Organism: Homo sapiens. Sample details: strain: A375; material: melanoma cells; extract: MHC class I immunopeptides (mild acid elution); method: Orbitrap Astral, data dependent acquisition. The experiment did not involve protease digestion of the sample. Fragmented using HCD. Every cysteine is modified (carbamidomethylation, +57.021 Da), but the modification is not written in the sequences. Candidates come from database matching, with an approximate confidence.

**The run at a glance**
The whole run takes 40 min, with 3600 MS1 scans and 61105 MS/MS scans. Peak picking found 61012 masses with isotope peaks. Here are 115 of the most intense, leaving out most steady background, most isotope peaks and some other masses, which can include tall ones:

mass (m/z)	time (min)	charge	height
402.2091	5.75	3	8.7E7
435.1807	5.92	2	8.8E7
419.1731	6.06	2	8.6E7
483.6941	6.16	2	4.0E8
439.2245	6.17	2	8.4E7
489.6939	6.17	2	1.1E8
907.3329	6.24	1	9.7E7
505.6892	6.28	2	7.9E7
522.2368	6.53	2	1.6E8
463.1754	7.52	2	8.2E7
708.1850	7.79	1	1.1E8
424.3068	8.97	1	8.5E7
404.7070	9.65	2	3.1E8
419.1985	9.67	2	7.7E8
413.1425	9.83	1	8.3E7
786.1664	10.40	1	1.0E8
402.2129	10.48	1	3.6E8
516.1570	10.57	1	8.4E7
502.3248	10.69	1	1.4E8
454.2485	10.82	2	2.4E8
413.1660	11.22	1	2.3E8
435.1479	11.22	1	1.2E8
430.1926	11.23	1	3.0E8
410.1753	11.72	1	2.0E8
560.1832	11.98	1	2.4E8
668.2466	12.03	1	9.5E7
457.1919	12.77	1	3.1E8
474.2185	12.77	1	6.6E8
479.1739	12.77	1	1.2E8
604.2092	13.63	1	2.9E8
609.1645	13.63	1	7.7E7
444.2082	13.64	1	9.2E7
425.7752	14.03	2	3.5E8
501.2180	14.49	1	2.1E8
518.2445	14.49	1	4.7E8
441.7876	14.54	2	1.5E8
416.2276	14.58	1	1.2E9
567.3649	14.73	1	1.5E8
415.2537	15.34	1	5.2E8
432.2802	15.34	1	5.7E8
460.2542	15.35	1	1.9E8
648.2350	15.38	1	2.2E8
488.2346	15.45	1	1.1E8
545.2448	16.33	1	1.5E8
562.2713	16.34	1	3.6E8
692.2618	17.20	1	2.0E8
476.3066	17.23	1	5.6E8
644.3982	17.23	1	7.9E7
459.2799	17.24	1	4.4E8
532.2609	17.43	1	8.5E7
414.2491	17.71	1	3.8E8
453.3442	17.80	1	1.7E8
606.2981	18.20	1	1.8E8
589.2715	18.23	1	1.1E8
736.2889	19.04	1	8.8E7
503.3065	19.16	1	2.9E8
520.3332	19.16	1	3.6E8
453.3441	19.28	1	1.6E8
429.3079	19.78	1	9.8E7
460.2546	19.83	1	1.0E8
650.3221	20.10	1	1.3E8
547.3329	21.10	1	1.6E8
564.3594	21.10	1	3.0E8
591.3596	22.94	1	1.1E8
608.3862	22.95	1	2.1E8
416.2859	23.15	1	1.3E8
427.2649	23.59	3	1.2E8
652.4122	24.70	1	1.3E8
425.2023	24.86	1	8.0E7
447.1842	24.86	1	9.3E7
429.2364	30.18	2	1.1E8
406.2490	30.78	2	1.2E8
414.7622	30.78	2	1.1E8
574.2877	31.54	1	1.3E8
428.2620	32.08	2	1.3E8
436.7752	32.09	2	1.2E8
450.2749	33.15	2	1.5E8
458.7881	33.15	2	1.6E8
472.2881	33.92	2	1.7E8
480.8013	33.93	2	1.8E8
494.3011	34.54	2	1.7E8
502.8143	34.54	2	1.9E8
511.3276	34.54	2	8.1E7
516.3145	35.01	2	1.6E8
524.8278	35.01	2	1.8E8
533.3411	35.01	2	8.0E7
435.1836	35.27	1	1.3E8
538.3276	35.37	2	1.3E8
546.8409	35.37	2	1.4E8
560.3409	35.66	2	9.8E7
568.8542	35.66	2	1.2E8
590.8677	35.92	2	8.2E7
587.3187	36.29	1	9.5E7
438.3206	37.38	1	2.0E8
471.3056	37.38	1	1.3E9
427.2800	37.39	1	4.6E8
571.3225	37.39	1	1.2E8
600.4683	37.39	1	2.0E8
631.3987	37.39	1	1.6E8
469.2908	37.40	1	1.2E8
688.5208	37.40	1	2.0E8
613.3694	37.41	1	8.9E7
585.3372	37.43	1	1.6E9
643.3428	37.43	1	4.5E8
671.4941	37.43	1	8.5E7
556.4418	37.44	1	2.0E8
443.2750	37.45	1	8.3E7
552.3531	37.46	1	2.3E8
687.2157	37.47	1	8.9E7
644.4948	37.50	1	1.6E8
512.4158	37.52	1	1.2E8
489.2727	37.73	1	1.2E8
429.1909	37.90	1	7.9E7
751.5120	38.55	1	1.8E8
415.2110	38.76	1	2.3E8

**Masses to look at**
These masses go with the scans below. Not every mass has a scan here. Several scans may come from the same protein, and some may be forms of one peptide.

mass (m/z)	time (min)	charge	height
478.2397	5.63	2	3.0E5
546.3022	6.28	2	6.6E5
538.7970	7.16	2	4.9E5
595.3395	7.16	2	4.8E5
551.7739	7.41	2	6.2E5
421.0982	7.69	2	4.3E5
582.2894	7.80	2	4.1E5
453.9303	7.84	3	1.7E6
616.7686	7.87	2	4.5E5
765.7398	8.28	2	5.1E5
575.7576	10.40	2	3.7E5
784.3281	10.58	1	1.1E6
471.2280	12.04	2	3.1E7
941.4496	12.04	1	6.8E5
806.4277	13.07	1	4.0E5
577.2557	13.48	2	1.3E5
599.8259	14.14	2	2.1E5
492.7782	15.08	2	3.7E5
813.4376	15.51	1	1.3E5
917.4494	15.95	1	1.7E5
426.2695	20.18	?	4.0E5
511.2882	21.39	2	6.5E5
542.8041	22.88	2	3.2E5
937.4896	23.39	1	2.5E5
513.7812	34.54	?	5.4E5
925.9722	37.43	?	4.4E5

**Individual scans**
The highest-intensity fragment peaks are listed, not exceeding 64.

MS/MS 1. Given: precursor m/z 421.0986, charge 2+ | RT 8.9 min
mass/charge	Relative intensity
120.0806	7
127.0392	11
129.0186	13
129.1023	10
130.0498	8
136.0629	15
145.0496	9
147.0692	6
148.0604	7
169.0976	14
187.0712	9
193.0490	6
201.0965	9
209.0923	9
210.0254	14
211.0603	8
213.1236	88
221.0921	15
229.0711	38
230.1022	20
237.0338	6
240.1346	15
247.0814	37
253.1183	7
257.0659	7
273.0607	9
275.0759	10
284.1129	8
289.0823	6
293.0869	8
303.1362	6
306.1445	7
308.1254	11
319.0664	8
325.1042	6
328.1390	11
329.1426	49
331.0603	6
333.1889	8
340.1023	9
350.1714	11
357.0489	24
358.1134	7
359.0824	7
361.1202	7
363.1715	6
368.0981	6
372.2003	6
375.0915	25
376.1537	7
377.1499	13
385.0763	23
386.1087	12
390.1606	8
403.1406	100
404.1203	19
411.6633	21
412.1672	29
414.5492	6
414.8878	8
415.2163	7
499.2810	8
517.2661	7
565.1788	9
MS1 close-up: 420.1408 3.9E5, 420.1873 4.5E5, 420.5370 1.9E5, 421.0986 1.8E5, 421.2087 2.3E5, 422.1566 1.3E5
Top hit: unassigned

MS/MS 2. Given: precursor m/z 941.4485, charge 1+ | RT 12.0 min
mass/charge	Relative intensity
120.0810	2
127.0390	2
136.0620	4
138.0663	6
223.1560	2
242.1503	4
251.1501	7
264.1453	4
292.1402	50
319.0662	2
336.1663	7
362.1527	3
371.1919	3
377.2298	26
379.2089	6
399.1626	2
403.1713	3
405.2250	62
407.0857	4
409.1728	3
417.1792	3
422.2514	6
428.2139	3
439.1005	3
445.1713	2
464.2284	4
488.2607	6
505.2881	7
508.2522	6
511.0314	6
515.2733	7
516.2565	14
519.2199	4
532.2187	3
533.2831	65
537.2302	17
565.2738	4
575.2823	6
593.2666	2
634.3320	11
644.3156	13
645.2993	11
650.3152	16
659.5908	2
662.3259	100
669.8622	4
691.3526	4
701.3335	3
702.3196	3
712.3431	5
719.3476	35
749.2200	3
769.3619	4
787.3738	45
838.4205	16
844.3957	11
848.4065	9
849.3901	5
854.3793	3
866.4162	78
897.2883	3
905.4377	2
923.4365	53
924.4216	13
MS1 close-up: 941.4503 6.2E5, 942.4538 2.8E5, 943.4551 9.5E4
Top hit: PGHLQEGFG
Certainty: 0.99
Assignments:
* 120.0810 = Imm-F
* 223.1560 = internal-HL-CO
* 242.1503 = internal-LQ
* 251.1501 = internal-HL
* 264.1453 = a3
* 292.1402 = b3
* 371.1919 = internal-LQE
* 377.2298 = a4
* 379.2089 = internal-HLQ
* 405.2250 = b4
* 409.1728 = y4
* 428.2139 = internal-LQEG
* 505.2881 = a5
* 508.2522 = internal-HLQE
* 515.2733 = b5-H2O
* 516.2565 = b5-NH3
* 519.2199 = y5-H2O
* 533.2831 = b5
* 537.2302 = y5
* 634.3320 = a6
* 644.3156 = b6-H2O
* 645.2993 = b6-NH3
* 650.3152 = y6
* 662.3259 = b6
* 691.3526 = a7
* 701.3335 = b7-H2O
* 702.3196 = b7-NH3
* 719.3476 = b7
* 769.3619 = y7-H2O
* 787.3738 = y7
* 838.4205 = a8
* 844.3957 = y8
* 848.4065 = b8-H2O
* 849.3901 = b8-NH3
* 866.4162 = b8
* 923.4365 = precursor-H2O
* 924.4216 = precursor-NH3

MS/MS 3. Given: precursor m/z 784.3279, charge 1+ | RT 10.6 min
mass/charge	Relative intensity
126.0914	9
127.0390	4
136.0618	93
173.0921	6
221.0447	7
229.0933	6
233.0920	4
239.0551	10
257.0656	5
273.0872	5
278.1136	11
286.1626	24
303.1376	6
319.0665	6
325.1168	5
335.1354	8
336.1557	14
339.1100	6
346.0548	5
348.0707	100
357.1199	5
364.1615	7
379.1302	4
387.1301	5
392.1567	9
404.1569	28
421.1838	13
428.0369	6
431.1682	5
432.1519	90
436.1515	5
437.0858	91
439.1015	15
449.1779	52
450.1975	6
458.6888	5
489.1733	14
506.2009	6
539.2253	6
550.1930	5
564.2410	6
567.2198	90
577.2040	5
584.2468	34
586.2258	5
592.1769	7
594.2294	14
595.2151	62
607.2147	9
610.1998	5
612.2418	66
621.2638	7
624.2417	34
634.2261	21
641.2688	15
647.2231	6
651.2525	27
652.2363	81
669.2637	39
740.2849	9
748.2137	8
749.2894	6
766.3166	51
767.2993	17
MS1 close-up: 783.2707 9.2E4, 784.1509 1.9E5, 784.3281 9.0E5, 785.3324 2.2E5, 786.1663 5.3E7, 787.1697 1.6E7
Top hit: YGGGNYGP
Certainty: 0.65
Runners-up: GGYGGGYGP [0.35]
Assignments (best match):
* 173.0921 = y2
* 229.0933 = internal-GGN
* 278.1136 = b3
* 335.1354 = b4
* 336.1557 = y3
* 392.1567 = internal-GGNY
* 421.1838 = a5
* 431.1682 = b5-H2O
* 432.1519 = b5-NH3
* 449.1779 = b5
* 450.1975 = y4
* 564.2410 = y6
* 584.2468 = a6
* 594.2294 = b6-H2O
* 595.2151 = b6-NH3
* 612.2418 = b6
* 621.2638 = y7
* 641.2688 = a7
* 651.2525 = b7-H2O
* 652.2363 = b7-NH3
* 669.2637 = b7
* 766.3166 = precursor-H2O
* 767.2993 = precursor-NH3

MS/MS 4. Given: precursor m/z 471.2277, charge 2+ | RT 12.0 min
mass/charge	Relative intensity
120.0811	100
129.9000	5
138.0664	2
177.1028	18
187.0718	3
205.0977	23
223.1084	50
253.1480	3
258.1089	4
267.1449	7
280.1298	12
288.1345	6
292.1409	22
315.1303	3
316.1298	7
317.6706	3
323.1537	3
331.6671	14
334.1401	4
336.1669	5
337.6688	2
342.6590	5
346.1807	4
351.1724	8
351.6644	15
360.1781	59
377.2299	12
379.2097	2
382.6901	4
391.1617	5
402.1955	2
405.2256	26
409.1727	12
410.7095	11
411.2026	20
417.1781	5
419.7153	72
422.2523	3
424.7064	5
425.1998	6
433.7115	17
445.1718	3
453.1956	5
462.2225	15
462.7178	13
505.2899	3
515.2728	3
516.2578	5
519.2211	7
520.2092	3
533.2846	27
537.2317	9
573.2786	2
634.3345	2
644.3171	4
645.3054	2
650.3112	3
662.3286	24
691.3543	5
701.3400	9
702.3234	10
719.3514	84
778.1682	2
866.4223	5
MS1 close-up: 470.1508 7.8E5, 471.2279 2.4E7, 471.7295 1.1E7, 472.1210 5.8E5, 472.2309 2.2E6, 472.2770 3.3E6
Same neutral mass as scan 2, in a different charge state and at about the same time. Recurring here: that scan's b4, b5, b6, b7, b8, y4, y5 and y6.
Top hit: PGHLQEGFG
Certainty: 0.99
Assignments:
* 120.0811 = Imm-F
* 187.0718 = internal-EG
* 205.0977 = y2-H2O
* 223.1084 = y2
* 258.1089 = internal-QE
* 267.1449 = b5 2+
* 280.1298 = y3
* 292.1409 = b3
* 315.1303 = internal-QEG
* 316.1298 = internal-EGF-H2O
* 323.1537 = b6-NH3 2+
* 331.6671 = b6 2+
* 334.1401 = internal-EGF
* 351.1724 = b7-H2O 2+
* 351.6644 = b7-NH3 2+
* 360.1781 = b7 2+
* 377.2299 = a4
* 379.2097 = internal-HLQ
* 391.1617 = y4-H2O
* 405.2256 = b4
* 409.1727 = y4
* 424.7064 = b8-H2O 2+
* 425.1998 = b8-NH3 2+
* 433.7115 = b8 2+
* 462.2225 = precursor-H2O 2+
* 462.7178 = precursor-NH3 2+
* 505.2899 = a5
* 515.2728 = b5-H2O
* 516.2578 = b5-NH3
* 519.2211 = y5-H2O
* 520.2092 = y5-NH3
* 533.2846 = b5
* 537.2317 = y5
* 634.3345 = a6
* 644.3171 = b6-H2O
* 645.3054 = b6-NH3
* 650.3112 = y6
* 662.3286 = b6
* 691.3543 = a7
* 701.3400 = b7-H2O
* 702.3234 = b7-NH3
* 719.3514 = b7
* 866.4223 = b8

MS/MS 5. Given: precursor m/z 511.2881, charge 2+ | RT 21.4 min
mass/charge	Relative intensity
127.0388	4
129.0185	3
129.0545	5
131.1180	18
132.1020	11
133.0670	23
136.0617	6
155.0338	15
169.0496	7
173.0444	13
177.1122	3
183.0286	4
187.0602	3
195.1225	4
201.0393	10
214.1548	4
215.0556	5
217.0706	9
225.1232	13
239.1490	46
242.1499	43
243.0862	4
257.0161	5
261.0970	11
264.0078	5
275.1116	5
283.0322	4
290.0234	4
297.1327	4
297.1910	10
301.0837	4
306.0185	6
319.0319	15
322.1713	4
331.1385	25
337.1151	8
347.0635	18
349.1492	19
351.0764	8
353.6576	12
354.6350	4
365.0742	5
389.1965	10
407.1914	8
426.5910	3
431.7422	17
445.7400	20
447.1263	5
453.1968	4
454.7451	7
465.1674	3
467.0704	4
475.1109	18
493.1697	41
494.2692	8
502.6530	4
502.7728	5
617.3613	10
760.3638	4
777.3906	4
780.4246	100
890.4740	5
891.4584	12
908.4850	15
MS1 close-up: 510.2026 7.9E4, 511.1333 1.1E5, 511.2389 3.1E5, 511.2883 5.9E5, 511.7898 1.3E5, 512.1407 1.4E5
Top hit: IQYDRTLL
Certainty: 0.99
Assignments:
* 132.1020 = y1
* 214.1548 = a2
* 225.1232 = b2-NH3
* 242.1499 = b2
* 389.1965 = b6 2+
* 445.7400 = b7 2+
* 454.7451 = y7 2+
* 502.7728 = precursor-NH3 2+
* 617.3613 = y5
* 760.3638 = b6-NH3
* 777.3906 = b6
* 780.4246 = y6
* 890.4740 = b7
* 891.4584 = y7-NH3
* 908.4850 = y7

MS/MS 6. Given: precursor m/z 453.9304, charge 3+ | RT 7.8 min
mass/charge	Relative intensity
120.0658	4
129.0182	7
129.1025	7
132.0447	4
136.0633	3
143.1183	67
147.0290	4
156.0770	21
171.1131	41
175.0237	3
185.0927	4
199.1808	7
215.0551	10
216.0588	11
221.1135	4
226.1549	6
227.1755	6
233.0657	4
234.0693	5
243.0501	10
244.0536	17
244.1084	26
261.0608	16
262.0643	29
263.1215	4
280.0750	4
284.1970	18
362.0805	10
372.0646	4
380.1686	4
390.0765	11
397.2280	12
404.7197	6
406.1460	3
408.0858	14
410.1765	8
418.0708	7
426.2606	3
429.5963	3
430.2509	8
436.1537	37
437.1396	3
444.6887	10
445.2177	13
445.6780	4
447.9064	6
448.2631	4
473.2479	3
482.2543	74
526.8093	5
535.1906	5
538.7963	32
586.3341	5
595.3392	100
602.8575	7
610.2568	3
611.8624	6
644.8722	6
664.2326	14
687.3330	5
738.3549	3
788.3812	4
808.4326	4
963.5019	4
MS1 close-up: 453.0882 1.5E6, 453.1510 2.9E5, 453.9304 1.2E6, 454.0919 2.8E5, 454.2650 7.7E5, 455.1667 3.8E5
Top hit: AVLLPKKTESHH
Certainty: 0.99
Assignments:
* 143.1183 = a2
* 156.0770 = y1
* 171.1131 = b2
* 199.1808 = internal-LL-CO
* 226.1549 = internal-PK
* 227.1755 = internal-LL
* 284.1970 = b3
* 380.1686 = y3
* 397.2280 = y10 3+
* 430.2509 = y11 3+
* 473.2479 = y8-H2O 2+
* 482.2543 = y8 2+
* 538.7963 = y9 2+
* 586.3341 = y10-H2O 2+
* 595.3392 = y10 2+
* 602.8575 = b11 2+
* 610.2568 = y5
* 644.8722 = y11 2+
* 738.3549 = y6
* 963.5019 = y8

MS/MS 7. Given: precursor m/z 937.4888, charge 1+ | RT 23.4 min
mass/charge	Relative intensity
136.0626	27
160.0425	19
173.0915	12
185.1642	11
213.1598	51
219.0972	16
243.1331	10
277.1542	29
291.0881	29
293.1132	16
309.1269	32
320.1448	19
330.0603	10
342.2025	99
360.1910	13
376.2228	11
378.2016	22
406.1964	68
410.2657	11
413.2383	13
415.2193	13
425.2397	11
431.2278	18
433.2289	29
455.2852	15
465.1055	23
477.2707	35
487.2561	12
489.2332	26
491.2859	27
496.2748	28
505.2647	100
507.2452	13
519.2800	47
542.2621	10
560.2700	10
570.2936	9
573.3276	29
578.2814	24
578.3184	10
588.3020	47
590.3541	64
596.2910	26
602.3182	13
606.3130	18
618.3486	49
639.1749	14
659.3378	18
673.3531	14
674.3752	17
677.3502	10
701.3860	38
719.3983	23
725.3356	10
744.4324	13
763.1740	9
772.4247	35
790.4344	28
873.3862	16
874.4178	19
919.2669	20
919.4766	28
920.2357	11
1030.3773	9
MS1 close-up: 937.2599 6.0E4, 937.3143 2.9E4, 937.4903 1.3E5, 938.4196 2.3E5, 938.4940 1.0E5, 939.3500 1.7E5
Top hit: VLEYLTAE
Certainty: 0.99
Assignments:
* 185.1642 = a2
* 213.1598 = b2
* 219.0972 = y2
* 320.1448 = y3
* 342.2025 = b3
* 360.1910 = internal-YLT-H2O
* 378.2016 = internal-YLT
* 406.1964 = internal-LEY
* 415.2193 = y4-H2O
* 433.2289 = y4
* 477.2707 = a4
* 487.2561 = b4-H2O
* 505.2647 = b4
* 507.2452 = internal-EYLT
* 519.2800 = internal-LEYL
* 578.2814 = y5-H2O
* 590.3541 = a5
* 596.2910 = y5
* 618.3486 = b5
* 701.3860 = b6-H2O
* 719.3983 = b6
* 725.3356 = y6
* 772.4247 = b7-H2O
* 790.4344 = b7
* 919.4766 = precursor-H2O

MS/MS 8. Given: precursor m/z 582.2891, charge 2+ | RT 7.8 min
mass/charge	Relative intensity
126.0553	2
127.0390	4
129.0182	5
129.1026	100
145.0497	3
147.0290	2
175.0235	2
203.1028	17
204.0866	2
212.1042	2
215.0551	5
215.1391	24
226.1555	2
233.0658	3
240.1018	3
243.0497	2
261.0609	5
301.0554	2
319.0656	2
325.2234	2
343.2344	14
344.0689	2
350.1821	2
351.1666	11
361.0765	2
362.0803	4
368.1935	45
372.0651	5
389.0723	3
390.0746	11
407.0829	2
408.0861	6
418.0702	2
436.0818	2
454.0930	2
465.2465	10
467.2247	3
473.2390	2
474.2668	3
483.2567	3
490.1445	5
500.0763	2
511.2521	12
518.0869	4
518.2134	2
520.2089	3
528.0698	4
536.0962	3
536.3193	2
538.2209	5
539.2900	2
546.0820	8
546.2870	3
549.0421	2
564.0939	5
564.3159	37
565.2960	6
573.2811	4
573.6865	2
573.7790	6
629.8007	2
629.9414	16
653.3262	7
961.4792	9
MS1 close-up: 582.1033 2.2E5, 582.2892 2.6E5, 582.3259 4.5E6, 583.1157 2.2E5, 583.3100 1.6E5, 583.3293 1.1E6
Top hit: PKESPNPPNPS
Certainty: 0.90
Assignments:
* 203.1028 = y2
* 226.1555 = b2
* 511.2521 = y5
* 573.2811 = precursor-H2O 2+
* 573.7790 = precursor-NH3 2+
* 653.3262 = b6
* 961.4792 = b9

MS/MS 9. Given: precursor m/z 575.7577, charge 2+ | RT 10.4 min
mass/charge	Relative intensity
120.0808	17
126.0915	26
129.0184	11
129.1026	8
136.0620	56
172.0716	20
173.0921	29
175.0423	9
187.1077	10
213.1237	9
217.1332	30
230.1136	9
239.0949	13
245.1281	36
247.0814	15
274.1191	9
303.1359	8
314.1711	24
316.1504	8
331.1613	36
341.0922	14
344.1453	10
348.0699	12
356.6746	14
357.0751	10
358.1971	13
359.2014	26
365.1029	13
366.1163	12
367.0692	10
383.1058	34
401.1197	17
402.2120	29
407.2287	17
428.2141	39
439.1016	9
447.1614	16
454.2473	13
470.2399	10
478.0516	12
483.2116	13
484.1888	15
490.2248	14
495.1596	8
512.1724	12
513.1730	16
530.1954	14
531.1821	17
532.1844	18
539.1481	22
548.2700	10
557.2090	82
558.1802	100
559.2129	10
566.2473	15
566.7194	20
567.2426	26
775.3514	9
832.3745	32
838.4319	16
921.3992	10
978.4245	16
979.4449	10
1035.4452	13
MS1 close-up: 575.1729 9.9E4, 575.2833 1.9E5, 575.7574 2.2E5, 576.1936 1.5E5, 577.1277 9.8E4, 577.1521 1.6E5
Top hit: GNFGGSRNMGGP
Certainty: 0.99
Assignments:
* 120.0808 = Imm-F
* 172.0716 = b2
* 173.0921 = y2
* 230.1136 = y3
* 316.1504 = y6 2+
* 490.2248 = y10 2+
* 567.2426 = precursor-NH3 2+
* 775.3514 = y8
* 832.3745 = y9
* 921.3992 = b9
* 978.4245 = b10
* 979.4449 = y10
* 1035.4452 = b11

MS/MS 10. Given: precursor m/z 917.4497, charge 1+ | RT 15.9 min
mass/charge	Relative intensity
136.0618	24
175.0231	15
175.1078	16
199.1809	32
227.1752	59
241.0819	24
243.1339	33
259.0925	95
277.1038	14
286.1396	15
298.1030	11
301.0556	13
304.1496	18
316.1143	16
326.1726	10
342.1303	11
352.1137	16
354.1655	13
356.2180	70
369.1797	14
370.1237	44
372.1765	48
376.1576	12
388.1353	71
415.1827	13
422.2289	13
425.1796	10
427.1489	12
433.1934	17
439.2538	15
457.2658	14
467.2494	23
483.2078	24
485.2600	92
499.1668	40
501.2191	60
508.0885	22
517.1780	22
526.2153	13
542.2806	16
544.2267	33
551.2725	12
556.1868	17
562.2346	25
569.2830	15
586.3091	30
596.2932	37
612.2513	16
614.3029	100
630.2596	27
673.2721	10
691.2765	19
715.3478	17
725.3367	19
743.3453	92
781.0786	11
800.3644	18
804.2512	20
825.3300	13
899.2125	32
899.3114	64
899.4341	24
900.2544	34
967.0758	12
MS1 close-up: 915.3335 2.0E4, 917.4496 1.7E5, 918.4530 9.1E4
Top hit: LLEEEEGV
Certainty: 0.95
Assignments:
* 175.1078 = y2
* 199.1809 = a2
* 227.1752 = b2
* 286.1396 = y3-H2O
* 298.1030 = internal-EEG-H2O
* 304.1496 = y3
* 316.1143 = internal-EEG
* 354.1655 = internal-LEE-H2O
* 356.2180 = b3
* 370.1237 = internal-EEE-H2O
* 372.1765 = internal-LEE
* 388.1353 = internal-EEE
* 415.1827 = y4-H2O
* 433.1934 = y4
* 457.2658 = a4
* 467.2494 = b4-H2O
* 485.2600 = b4
* 501.2191 = internal-LEEE
* 517.1780 = internal-EEEE
* 544.2267 = y5-H2O
* 562.2346 = y5
* 586.3091 = a5
* 596.2932 = b5-H2O
* 614.3029 = b5
* 673.2721 = y6-H2O
* 691.2765 = y6
* 715.3478 = a6
* 725.3367 = b6-H2O
* 743.3453 = b6
* 800.3644 = b7
* 899.4341 = precursor-H2O

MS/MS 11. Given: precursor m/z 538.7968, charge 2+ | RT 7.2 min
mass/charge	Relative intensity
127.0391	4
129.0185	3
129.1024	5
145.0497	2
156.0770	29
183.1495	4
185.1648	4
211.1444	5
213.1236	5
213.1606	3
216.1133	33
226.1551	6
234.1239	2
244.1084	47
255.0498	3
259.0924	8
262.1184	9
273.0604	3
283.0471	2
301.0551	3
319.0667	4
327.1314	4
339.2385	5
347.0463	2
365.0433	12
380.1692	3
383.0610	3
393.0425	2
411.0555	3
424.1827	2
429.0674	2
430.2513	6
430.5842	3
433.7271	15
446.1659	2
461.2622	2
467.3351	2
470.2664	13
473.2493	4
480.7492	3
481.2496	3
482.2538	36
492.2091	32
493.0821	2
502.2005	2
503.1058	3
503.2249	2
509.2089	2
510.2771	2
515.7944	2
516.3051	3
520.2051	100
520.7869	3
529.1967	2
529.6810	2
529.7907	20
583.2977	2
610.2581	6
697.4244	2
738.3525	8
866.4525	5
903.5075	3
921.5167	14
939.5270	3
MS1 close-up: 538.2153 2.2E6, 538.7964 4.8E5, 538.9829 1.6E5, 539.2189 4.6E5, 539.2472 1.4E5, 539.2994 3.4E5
Compared with scan 6, this peptide measures about 283.19 Da lighter. The peaks in common include that scan's y1, y3, y5, y6 and y8 2+. Moved by the same mass, divided by the ion's charge: scan 6's b11 2+ to 461.2622 (b8 2+ here).
Top hit: LPKKTESHH
Certainty: 0.99
Assignments:
* 156.0770 = y1
* 183.1495 = a2
* 211.1444 = b2
* 339.2385 = b3
* 380.1692 = y3
* 433.7271 = y7 2+
* 461.2622 = b8 2+
* 467.3351 = b4
* 473.2493 = y8-H2O 2+
* 482.2538 = y8 2+
* 509.2089 = y4
* 529.7907 = precursor-H2O 2+
* 610.2581 = y5
* 697.4244 = b6
* 738.3525 = y6
* 866.4525 = y7
* 903.5075 = b8-H2O
* 921.5167 = b8

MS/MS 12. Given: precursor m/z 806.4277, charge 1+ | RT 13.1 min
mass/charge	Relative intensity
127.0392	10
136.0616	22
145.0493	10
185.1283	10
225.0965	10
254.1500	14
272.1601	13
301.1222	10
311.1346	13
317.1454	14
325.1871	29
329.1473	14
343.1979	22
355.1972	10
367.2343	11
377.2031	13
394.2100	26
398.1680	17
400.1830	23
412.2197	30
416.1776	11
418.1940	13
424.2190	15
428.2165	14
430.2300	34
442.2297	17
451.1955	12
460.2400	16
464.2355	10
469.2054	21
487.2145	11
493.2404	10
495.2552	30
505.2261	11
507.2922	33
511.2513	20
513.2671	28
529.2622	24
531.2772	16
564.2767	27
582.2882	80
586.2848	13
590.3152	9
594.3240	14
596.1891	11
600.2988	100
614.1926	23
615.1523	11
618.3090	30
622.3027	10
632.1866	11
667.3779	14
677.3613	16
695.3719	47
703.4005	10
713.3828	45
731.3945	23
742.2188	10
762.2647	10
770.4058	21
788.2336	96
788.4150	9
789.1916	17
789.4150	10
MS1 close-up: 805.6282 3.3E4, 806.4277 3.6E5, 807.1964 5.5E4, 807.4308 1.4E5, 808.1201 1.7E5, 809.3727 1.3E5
Top hit: AISASTSLG
Certainty: 0.99
Assignments:
* 185.1283 = b2
* 272.1601 = b3
* 325.1871 = b4-H2O
* 343.1979 = b4
* 377.2031 = y4
* 412.2197 = b5-H2O
* 430.2300 = b5
* 464.2355 = y5
* 513.2671 = b6-H2O
* 531.2772 = b6
* 590.3152 = a7
* 600.2988 = b7-H2O
* 618.3090 = b7
* 622.3027 = y7
* 703.4005 = a8
* 713.3828 = b8-H2O
* 731.3945 = b8
* 788.4150 = precursor-H2O

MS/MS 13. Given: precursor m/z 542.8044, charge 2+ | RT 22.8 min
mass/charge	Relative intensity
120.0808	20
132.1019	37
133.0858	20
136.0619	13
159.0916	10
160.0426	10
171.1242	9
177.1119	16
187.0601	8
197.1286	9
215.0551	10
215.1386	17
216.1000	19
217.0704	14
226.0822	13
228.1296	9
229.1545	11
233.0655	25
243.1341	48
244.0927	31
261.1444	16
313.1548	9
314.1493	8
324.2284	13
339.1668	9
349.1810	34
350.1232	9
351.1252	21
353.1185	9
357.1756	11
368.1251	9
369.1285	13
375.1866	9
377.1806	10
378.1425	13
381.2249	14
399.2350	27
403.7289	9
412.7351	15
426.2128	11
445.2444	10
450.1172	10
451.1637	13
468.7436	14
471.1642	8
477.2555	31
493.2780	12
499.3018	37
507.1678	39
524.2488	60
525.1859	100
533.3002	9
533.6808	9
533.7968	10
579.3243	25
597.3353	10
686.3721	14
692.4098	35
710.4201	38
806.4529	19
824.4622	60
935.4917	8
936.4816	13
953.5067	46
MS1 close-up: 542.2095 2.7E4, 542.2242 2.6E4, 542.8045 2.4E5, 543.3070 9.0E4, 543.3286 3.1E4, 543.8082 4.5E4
Top hit: ELRPTLNEL
Certainty: 0.99
Assignments:
* 132.1019 = y1
* 215.1386 = a2
* 216.1000 = internal-NE-CO
* 226.0822 = internal-NE-H2O
* 228.1296 = internal-LN
* 243.1341 = b2
* 244.0927 = internal-NE
* 261.1444 = y2
* 357.1756 = y3-H2O
* 375.1866 = y3
* 381.2249 = b3-H2O
* 399.2350 = b3
* 403.7289 = b7-H2O 2+
* 412.7351 = b7 2+
* 468.7436 = b8-NH3 2+
* 477.2555 = b8 2+
* 533.7968 = precursor-H2O 2+
* 579.3243 = b5-H2O
* 597.3353 = b5
* 686.3721 = y6
* 692.4098 = b6-H2O
* 710.4201 = b6
* 806.4529 = b7-H2O
* 824.4622 = b7
* 935.4917 = b8-H2O
* 936.4816 = b8-NH3
* 953.5067 = b8

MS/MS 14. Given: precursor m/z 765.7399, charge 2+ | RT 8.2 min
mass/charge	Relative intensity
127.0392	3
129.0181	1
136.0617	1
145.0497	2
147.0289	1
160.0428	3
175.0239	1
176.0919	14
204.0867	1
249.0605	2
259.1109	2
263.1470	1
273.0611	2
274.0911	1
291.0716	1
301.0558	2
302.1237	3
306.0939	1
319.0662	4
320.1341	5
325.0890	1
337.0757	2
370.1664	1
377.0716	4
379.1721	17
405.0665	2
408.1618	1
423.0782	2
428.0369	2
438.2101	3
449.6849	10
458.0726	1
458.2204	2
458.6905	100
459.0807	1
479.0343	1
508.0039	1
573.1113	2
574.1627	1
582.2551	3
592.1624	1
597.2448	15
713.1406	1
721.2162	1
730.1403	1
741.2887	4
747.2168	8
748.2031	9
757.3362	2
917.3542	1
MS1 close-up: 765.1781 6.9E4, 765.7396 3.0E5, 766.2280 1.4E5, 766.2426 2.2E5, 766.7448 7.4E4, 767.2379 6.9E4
Top hit: none found

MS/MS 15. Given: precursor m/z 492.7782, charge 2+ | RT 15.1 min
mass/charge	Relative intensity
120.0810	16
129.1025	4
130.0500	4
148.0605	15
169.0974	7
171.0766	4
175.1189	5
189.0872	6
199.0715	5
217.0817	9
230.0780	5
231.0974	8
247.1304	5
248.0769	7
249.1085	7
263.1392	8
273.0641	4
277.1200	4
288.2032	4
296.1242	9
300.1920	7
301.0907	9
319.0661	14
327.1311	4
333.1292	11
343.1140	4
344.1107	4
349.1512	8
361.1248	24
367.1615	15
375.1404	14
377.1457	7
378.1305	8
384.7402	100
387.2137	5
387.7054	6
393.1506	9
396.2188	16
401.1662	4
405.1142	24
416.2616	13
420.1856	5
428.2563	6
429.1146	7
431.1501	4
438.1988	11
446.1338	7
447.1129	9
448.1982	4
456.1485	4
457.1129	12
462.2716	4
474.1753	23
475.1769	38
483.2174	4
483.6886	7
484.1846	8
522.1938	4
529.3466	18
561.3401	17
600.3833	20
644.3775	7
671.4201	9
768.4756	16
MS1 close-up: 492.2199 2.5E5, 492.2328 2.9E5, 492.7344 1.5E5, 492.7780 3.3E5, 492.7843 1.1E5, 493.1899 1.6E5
Top hit: ESPAALQLR
Certainty: 0.99
Assignments:
* 175.1189 = y1
* 189.0872 = a2
* 199.0715 = b2-H2O
* 217.0817 = b2
* 288.2032 = y2
* 296.1242 = b3-H2O
* 367.1615 = b4-H2O
* 384.7402 = y7 2+
* 416.2616 = y3
* 428.2563 = y8 2+
* 438.1988 = b5-H2O
* 529.3466 = y4
* 600.3833 = y5
* 671.4201 = y6
* 768.4756 = y7

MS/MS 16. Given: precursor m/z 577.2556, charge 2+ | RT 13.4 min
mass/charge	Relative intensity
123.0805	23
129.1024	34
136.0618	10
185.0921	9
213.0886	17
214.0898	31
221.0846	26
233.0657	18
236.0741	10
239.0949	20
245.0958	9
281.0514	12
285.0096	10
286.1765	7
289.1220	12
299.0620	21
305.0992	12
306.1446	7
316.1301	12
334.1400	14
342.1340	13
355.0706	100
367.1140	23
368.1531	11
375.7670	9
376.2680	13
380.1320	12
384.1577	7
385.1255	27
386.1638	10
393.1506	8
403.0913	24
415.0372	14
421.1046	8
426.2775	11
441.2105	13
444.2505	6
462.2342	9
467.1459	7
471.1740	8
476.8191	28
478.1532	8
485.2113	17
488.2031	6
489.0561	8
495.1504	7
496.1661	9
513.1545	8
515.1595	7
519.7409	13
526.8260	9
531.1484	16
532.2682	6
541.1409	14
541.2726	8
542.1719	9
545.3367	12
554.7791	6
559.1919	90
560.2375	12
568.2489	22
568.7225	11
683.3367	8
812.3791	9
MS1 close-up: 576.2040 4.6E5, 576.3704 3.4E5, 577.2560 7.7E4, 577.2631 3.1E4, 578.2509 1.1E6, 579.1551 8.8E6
Top hit: DPEEEIVEHG
Certainty: 0.90
Assignments:
* 185.0921 = a2
* 213.0886 = b2
* 342.1340 = b3
* 441.2105 = y4
* 471.1740 = b4
* 519.7409 = y9 2+
* 568.2489 = precursor-H2O 2+
* 683.3367 = y6
* 812.3791 = b7

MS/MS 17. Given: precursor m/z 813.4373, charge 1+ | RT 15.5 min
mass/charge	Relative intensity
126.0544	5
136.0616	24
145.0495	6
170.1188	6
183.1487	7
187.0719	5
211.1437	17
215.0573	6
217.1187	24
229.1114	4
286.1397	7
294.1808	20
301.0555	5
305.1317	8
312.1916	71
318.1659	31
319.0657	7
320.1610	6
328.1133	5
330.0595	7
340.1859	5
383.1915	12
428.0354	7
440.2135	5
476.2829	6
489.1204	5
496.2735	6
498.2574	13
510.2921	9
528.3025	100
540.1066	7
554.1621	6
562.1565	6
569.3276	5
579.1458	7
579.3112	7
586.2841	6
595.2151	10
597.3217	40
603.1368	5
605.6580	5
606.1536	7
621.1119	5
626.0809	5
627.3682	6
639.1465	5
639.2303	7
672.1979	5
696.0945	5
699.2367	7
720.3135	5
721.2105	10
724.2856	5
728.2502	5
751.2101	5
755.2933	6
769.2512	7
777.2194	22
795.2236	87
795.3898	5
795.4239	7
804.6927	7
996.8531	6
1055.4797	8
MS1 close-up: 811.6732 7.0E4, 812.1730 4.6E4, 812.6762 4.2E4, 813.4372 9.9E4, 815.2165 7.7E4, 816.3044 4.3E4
Top hit: GEVPLTPT
Certainty: 0.90
Assignments:
* 187.0719 = b2
* 217.1187 = y2
* 286.1397 = b3
* 294.1808 = internal-PLT-H2O
* 312.1916 = internal-PLT
* 318.1659 = y3
* 383.1915 = b4
* 496.2735 = b5
* 510.2921 = y5-H2O
* 528.3025 = y5
* 569.3276 = a6
* 579.3112 = b6-H2O
* 597.3217 = b6
* 627.3682 = y6
* 795.4239 = precursor-H2O

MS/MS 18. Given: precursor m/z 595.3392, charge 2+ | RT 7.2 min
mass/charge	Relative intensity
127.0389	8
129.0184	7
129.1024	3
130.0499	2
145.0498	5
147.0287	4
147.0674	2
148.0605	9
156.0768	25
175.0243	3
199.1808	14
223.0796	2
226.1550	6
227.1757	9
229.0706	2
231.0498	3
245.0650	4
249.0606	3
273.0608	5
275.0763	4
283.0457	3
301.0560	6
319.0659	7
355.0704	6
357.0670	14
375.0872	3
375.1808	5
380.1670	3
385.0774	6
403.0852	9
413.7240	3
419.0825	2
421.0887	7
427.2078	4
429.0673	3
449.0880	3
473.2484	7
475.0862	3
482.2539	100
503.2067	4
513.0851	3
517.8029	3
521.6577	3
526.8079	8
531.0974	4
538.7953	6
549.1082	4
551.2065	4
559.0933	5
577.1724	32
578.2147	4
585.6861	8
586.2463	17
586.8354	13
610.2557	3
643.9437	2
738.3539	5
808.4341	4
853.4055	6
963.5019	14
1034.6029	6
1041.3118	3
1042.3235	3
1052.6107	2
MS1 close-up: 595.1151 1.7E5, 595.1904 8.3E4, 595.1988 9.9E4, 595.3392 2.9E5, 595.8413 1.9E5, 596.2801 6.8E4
Against scan 11, this peptide measures about 113.08 Da heavier. Recurring here: scan 11's y1, y3, y5, y6 and y8 2+. Moved by the same mass, divided by the ion's charge: that scan's b8 to 1034.6029 (b9 here), b8 2+ to 517.8029 (b9 2+ here).
Top hit: LLPKKTESHH
Certainty: 0.95
Assignments:
* 156.0768 = y1
* 199.1808 = a2
* 226.1550 = internal-PK
* 227.1757 = b2
* 380.1670 = y3
* 473.2484 = y8-H2O 2+
* 482.2539 = y8 2+
* 517.8029 = b9 2+
* 538.7953 = y9 2+
* 610.2557 = y5
* 738.3539 = y6
* 963.5019 = y8
* 1034.6029 = b9

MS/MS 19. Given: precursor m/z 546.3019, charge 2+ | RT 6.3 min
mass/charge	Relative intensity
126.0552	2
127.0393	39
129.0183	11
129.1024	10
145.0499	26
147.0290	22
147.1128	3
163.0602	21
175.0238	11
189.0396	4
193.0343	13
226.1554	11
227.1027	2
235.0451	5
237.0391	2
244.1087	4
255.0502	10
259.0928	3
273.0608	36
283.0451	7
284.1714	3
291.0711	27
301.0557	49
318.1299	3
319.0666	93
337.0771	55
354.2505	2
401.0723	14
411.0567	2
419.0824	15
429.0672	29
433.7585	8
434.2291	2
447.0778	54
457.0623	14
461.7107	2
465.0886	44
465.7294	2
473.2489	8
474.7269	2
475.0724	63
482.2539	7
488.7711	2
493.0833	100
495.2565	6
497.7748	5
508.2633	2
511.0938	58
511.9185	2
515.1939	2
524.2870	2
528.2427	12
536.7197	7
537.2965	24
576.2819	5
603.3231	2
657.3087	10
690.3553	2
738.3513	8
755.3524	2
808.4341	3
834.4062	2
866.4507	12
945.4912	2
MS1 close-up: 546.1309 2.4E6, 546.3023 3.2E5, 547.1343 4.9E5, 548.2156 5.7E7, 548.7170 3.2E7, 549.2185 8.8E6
Top hit: PKKTESHHK
Certainty: 0.90
Assignments:
* 129.1024 = y1-H2O
* 147.1128 = y1
* 226.1554 = b2
* 284.1714 = y2
* 354.2505 = b3
* 473.2489 = b8 2+
* 488.7711 = y8-H2O 2+
* 497.7748 = y8 2+
* 508.2633 = y4
* 537.2965 = precursor-H2O 2+
* 738.3513 = y6
* 808.4341 = b7
* 866.4507 = y7
* 945.4912 = b8

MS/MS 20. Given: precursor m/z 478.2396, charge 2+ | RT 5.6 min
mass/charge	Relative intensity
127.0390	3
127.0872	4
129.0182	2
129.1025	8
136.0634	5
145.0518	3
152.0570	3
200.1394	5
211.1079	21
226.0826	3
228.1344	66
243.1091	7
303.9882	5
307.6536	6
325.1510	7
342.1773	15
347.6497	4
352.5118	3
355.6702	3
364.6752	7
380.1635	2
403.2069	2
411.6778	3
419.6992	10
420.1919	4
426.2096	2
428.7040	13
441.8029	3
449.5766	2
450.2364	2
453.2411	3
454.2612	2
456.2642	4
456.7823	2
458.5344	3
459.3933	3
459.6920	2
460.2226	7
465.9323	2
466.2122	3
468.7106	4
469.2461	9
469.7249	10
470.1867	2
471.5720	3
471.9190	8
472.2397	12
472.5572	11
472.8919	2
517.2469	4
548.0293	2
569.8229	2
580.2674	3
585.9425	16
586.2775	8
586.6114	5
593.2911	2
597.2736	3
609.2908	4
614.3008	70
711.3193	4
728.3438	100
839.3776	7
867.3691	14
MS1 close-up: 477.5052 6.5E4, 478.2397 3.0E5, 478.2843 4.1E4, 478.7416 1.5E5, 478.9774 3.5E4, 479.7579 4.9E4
Top hit: VQNPNNNR
Certainty: 0.99
Assignments:
* 200.1394 = a2
* 211.1079 = b2-NH3
* 228.1344 = b2
* 243.1091 = internal-QN
* 307.6536 = y5 2+
* 325.1510 = b3-NH3
* 342.1773 = b3
* 364.6752 = y6 2+
* 403.2069 = y3
* 420.1919 = y7-NH3 2+
* 428.7040 = y7 2+
* 469.7249 = precursor-NH3 2+
* 517.2469 = y4
* 597.2736 = y5-NH3
* 614.3008 = y5
* 711.3193 = y6-NH3
* 728.3438 = y6
* 839.3776 = y7-NH3

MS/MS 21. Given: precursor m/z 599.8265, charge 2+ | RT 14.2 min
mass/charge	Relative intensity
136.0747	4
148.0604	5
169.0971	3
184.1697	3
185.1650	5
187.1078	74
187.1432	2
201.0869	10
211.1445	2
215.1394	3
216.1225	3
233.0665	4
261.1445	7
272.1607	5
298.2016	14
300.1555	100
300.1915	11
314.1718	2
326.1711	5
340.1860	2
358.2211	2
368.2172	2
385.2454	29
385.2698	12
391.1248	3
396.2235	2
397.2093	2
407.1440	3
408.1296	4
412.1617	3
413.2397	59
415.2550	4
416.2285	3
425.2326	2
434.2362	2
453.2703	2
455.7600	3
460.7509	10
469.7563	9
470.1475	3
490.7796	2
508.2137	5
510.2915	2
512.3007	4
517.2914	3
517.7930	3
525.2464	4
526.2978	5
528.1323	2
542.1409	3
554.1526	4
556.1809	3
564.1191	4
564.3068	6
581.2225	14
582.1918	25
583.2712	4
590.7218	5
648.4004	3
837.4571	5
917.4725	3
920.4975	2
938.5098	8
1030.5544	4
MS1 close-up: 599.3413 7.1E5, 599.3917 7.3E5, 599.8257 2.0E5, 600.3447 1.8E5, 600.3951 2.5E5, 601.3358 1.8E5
Top hit: APIDRVGQTIE
Certainty: 0.90
Assignments:
* 148.0604 = y1
* 169.0971 = b2
* 261.1445 = y2
* 397.2093 = b4
* 460.7509 = b9-H2O 2+
* 469.7563 = b9 2+
* 517.2914 = b10-H2O 2+
* 517.7930 = b10-H2O 2+ M+1
* 526.2978 = b10 2+
* 564.3068 = y10 2+
* 837.4571 = b8
* 917.4725 = y8
* 920.4975 = b9-H2O
* 938.5098 = b9
* 1030.5544 = y9

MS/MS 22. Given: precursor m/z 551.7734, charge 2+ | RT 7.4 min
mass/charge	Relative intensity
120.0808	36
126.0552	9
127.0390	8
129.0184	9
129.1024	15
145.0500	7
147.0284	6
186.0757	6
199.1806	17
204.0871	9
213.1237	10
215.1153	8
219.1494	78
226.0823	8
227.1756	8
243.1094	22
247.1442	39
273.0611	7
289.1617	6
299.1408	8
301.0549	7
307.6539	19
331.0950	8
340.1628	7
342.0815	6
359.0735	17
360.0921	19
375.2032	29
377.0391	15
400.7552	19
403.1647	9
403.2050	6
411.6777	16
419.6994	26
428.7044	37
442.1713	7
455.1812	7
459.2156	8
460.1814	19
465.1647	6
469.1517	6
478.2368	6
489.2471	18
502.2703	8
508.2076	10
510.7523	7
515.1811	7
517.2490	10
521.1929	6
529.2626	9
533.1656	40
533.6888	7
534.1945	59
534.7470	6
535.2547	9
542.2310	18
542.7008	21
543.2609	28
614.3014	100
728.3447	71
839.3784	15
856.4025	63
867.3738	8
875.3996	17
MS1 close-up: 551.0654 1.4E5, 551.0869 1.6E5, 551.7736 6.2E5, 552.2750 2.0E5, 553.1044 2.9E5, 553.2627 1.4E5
Compared with scan 20, the neutral mass is about 147.07 Da heavier. Shared peaks include that scan's y3, y4, y5, y5 2+, y6 and y7 2+. Shifted by that mass: that scan's b2 to 375.2032 (b3 here), b3 to 489.2471 (b4 here).
Top hit: FVQNPNNNR
Certainty: 0.99
Assignments:
* 120.0808 = Imm-F
* 215.1153 = internal-QN-CO
* 219.1494 = a2
* 243.1094 = internal-QN
* 247.1442 = b2
* 289.1617 = y2
* 299.1408 = y5-NH3 2+
* 307.6539 = y5 2+
* 340.1628 = internal-QNP
* 375.2032 = b3
* 403.2050 = y3
* 428.7044 = y7 2+
* 478.2368 = y8 2+
* 489.2471 = b4
* 517.2490 = y4
* 543.2609 = precursor-NH3 2+
* 614.3014 = y5
* 728.3447 = y6
* 839.3784 = y7-NH3
* 856.4025 = y7

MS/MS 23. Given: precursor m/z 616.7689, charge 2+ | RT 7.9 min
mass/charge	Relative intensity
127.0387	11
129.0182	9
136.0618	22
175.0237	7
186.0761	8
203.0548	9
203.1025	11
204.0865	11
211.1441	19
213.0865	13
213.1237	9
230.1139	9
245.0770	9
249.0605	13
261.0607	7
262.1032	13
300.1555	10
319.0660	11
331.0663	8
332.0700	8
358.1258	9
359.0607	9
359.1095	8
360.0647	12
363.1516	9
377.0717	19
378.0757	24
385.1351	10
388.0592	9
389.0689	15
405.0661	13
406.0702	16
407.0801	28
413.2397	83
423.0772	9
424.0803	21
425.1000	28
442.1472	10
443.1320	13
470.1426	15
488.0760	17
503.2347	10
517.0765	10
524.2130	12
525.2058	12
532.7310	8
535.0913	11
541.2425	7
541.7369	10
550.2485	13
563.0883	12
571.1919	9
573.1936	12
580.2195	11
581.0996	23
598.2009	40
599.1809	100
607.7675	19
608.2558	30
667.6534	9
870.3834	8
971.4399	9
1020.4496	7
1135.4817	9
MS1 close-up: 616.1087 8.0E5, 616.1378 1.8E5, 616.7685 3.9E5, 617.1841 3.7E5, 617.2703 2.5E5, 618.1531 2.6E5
Top hit: PDGDEKDITQD
Certainty: 0.99
Assignments:
* 213.0865 = b2
* 245.0770 = y2-NH3
* 262.1032 = y2
* 363.1516 = y3
* 385.1351 = b4
* 541.2425 = b10-H2O 2+
* 541.7369 = b10-NH3 2+
* 550.2485 = b10 2+
* 607.7675 = precursor-H2O 2+
* 608.2558 = precursor-NH3 2+
* 870.3834 = b8
* 971.4399 = b9
* 1020.4496 = y9
* 1135.4817 = y10

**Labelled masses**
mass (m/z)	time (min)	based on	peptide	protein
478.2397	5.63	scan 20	VQNPNNNR	TTC1
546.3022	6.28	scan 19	PKKTESHHK	H2AC4 (or a close relative)
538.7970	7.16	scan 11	LPKKTESHH	H2AC4 (or a close relative)
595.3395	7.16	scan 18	LLPKKTESHH	H2AC4 (or a close relative)
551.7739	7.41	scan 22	FVQNPNNNR	TTC1
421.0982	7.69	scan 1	unlabelled	-
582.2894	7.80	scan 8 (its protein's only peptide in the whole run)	PKESPNPPNPS	MRPS18A (rests on one peptide)
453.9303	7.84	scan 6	AVLLPKKTESHH	H2AC4 (or a close relative)
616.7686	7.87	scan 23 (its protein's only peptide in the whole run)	PDGDEKDITQD	TAPT1 (rests on one peptide)
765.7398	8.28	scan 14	unlabelled	-
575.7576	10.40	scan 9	GNFGGSRNMGGP	HNRNPA2B1
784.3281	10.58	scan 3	YGGGNYGP (uncertain)	HNRNPA2B1, if the peptide is right
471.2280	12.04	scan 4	PGHLQEGFG	SERBP1
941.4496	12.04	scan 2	PGHLQEGFG	SERBP1
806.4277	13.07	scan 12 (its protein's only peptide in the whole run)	AISASTSLG	MAVS (rests on one peptide)
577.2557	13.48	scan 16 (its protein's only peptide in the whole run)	DPEEEIVEHG	SPAG5 (rests on one peptide)
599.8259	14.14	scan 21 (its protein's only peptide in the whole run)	APIDRVGQTIE	HNRNPM (rests on one peptide)
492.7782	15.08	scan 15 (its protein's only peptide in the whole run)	ESPAALQLR	STOM (rests on one peptide)
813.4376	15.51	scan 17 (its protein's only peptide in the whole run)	GEVPLTPT	NBEAL2 (rests on one peptide)
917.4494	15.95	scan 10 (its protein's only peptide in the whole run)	LLEEEEGV	MAGEA4 (rests on one peptide)
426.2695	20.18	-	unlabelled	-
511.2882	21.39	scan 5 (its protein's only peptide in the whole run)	IQYDRTLL	RPS16 (rests on one peptide)
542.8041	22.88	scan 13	ELRPTLNEL	COX5A
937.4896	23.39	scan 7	VLEYLTAE	H2AC4 (or a close relative)
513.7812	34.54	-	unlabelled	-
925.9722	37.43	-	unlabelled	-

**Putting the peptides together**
- Scans 6, 7, 11, 18 and 19: 5 peptides of Histone H2A type 1-B/E (H2AC4, P04908). These scans cover residues 55-62 and 114-126 of its 130 residues. Each could also come from a close relative.
- Scans 20 and 22: 2 peptides of Tetratricopeptide repeat protein 1 (TTC1, Q99614). These scans cover residues 284-292 of its 292 residues.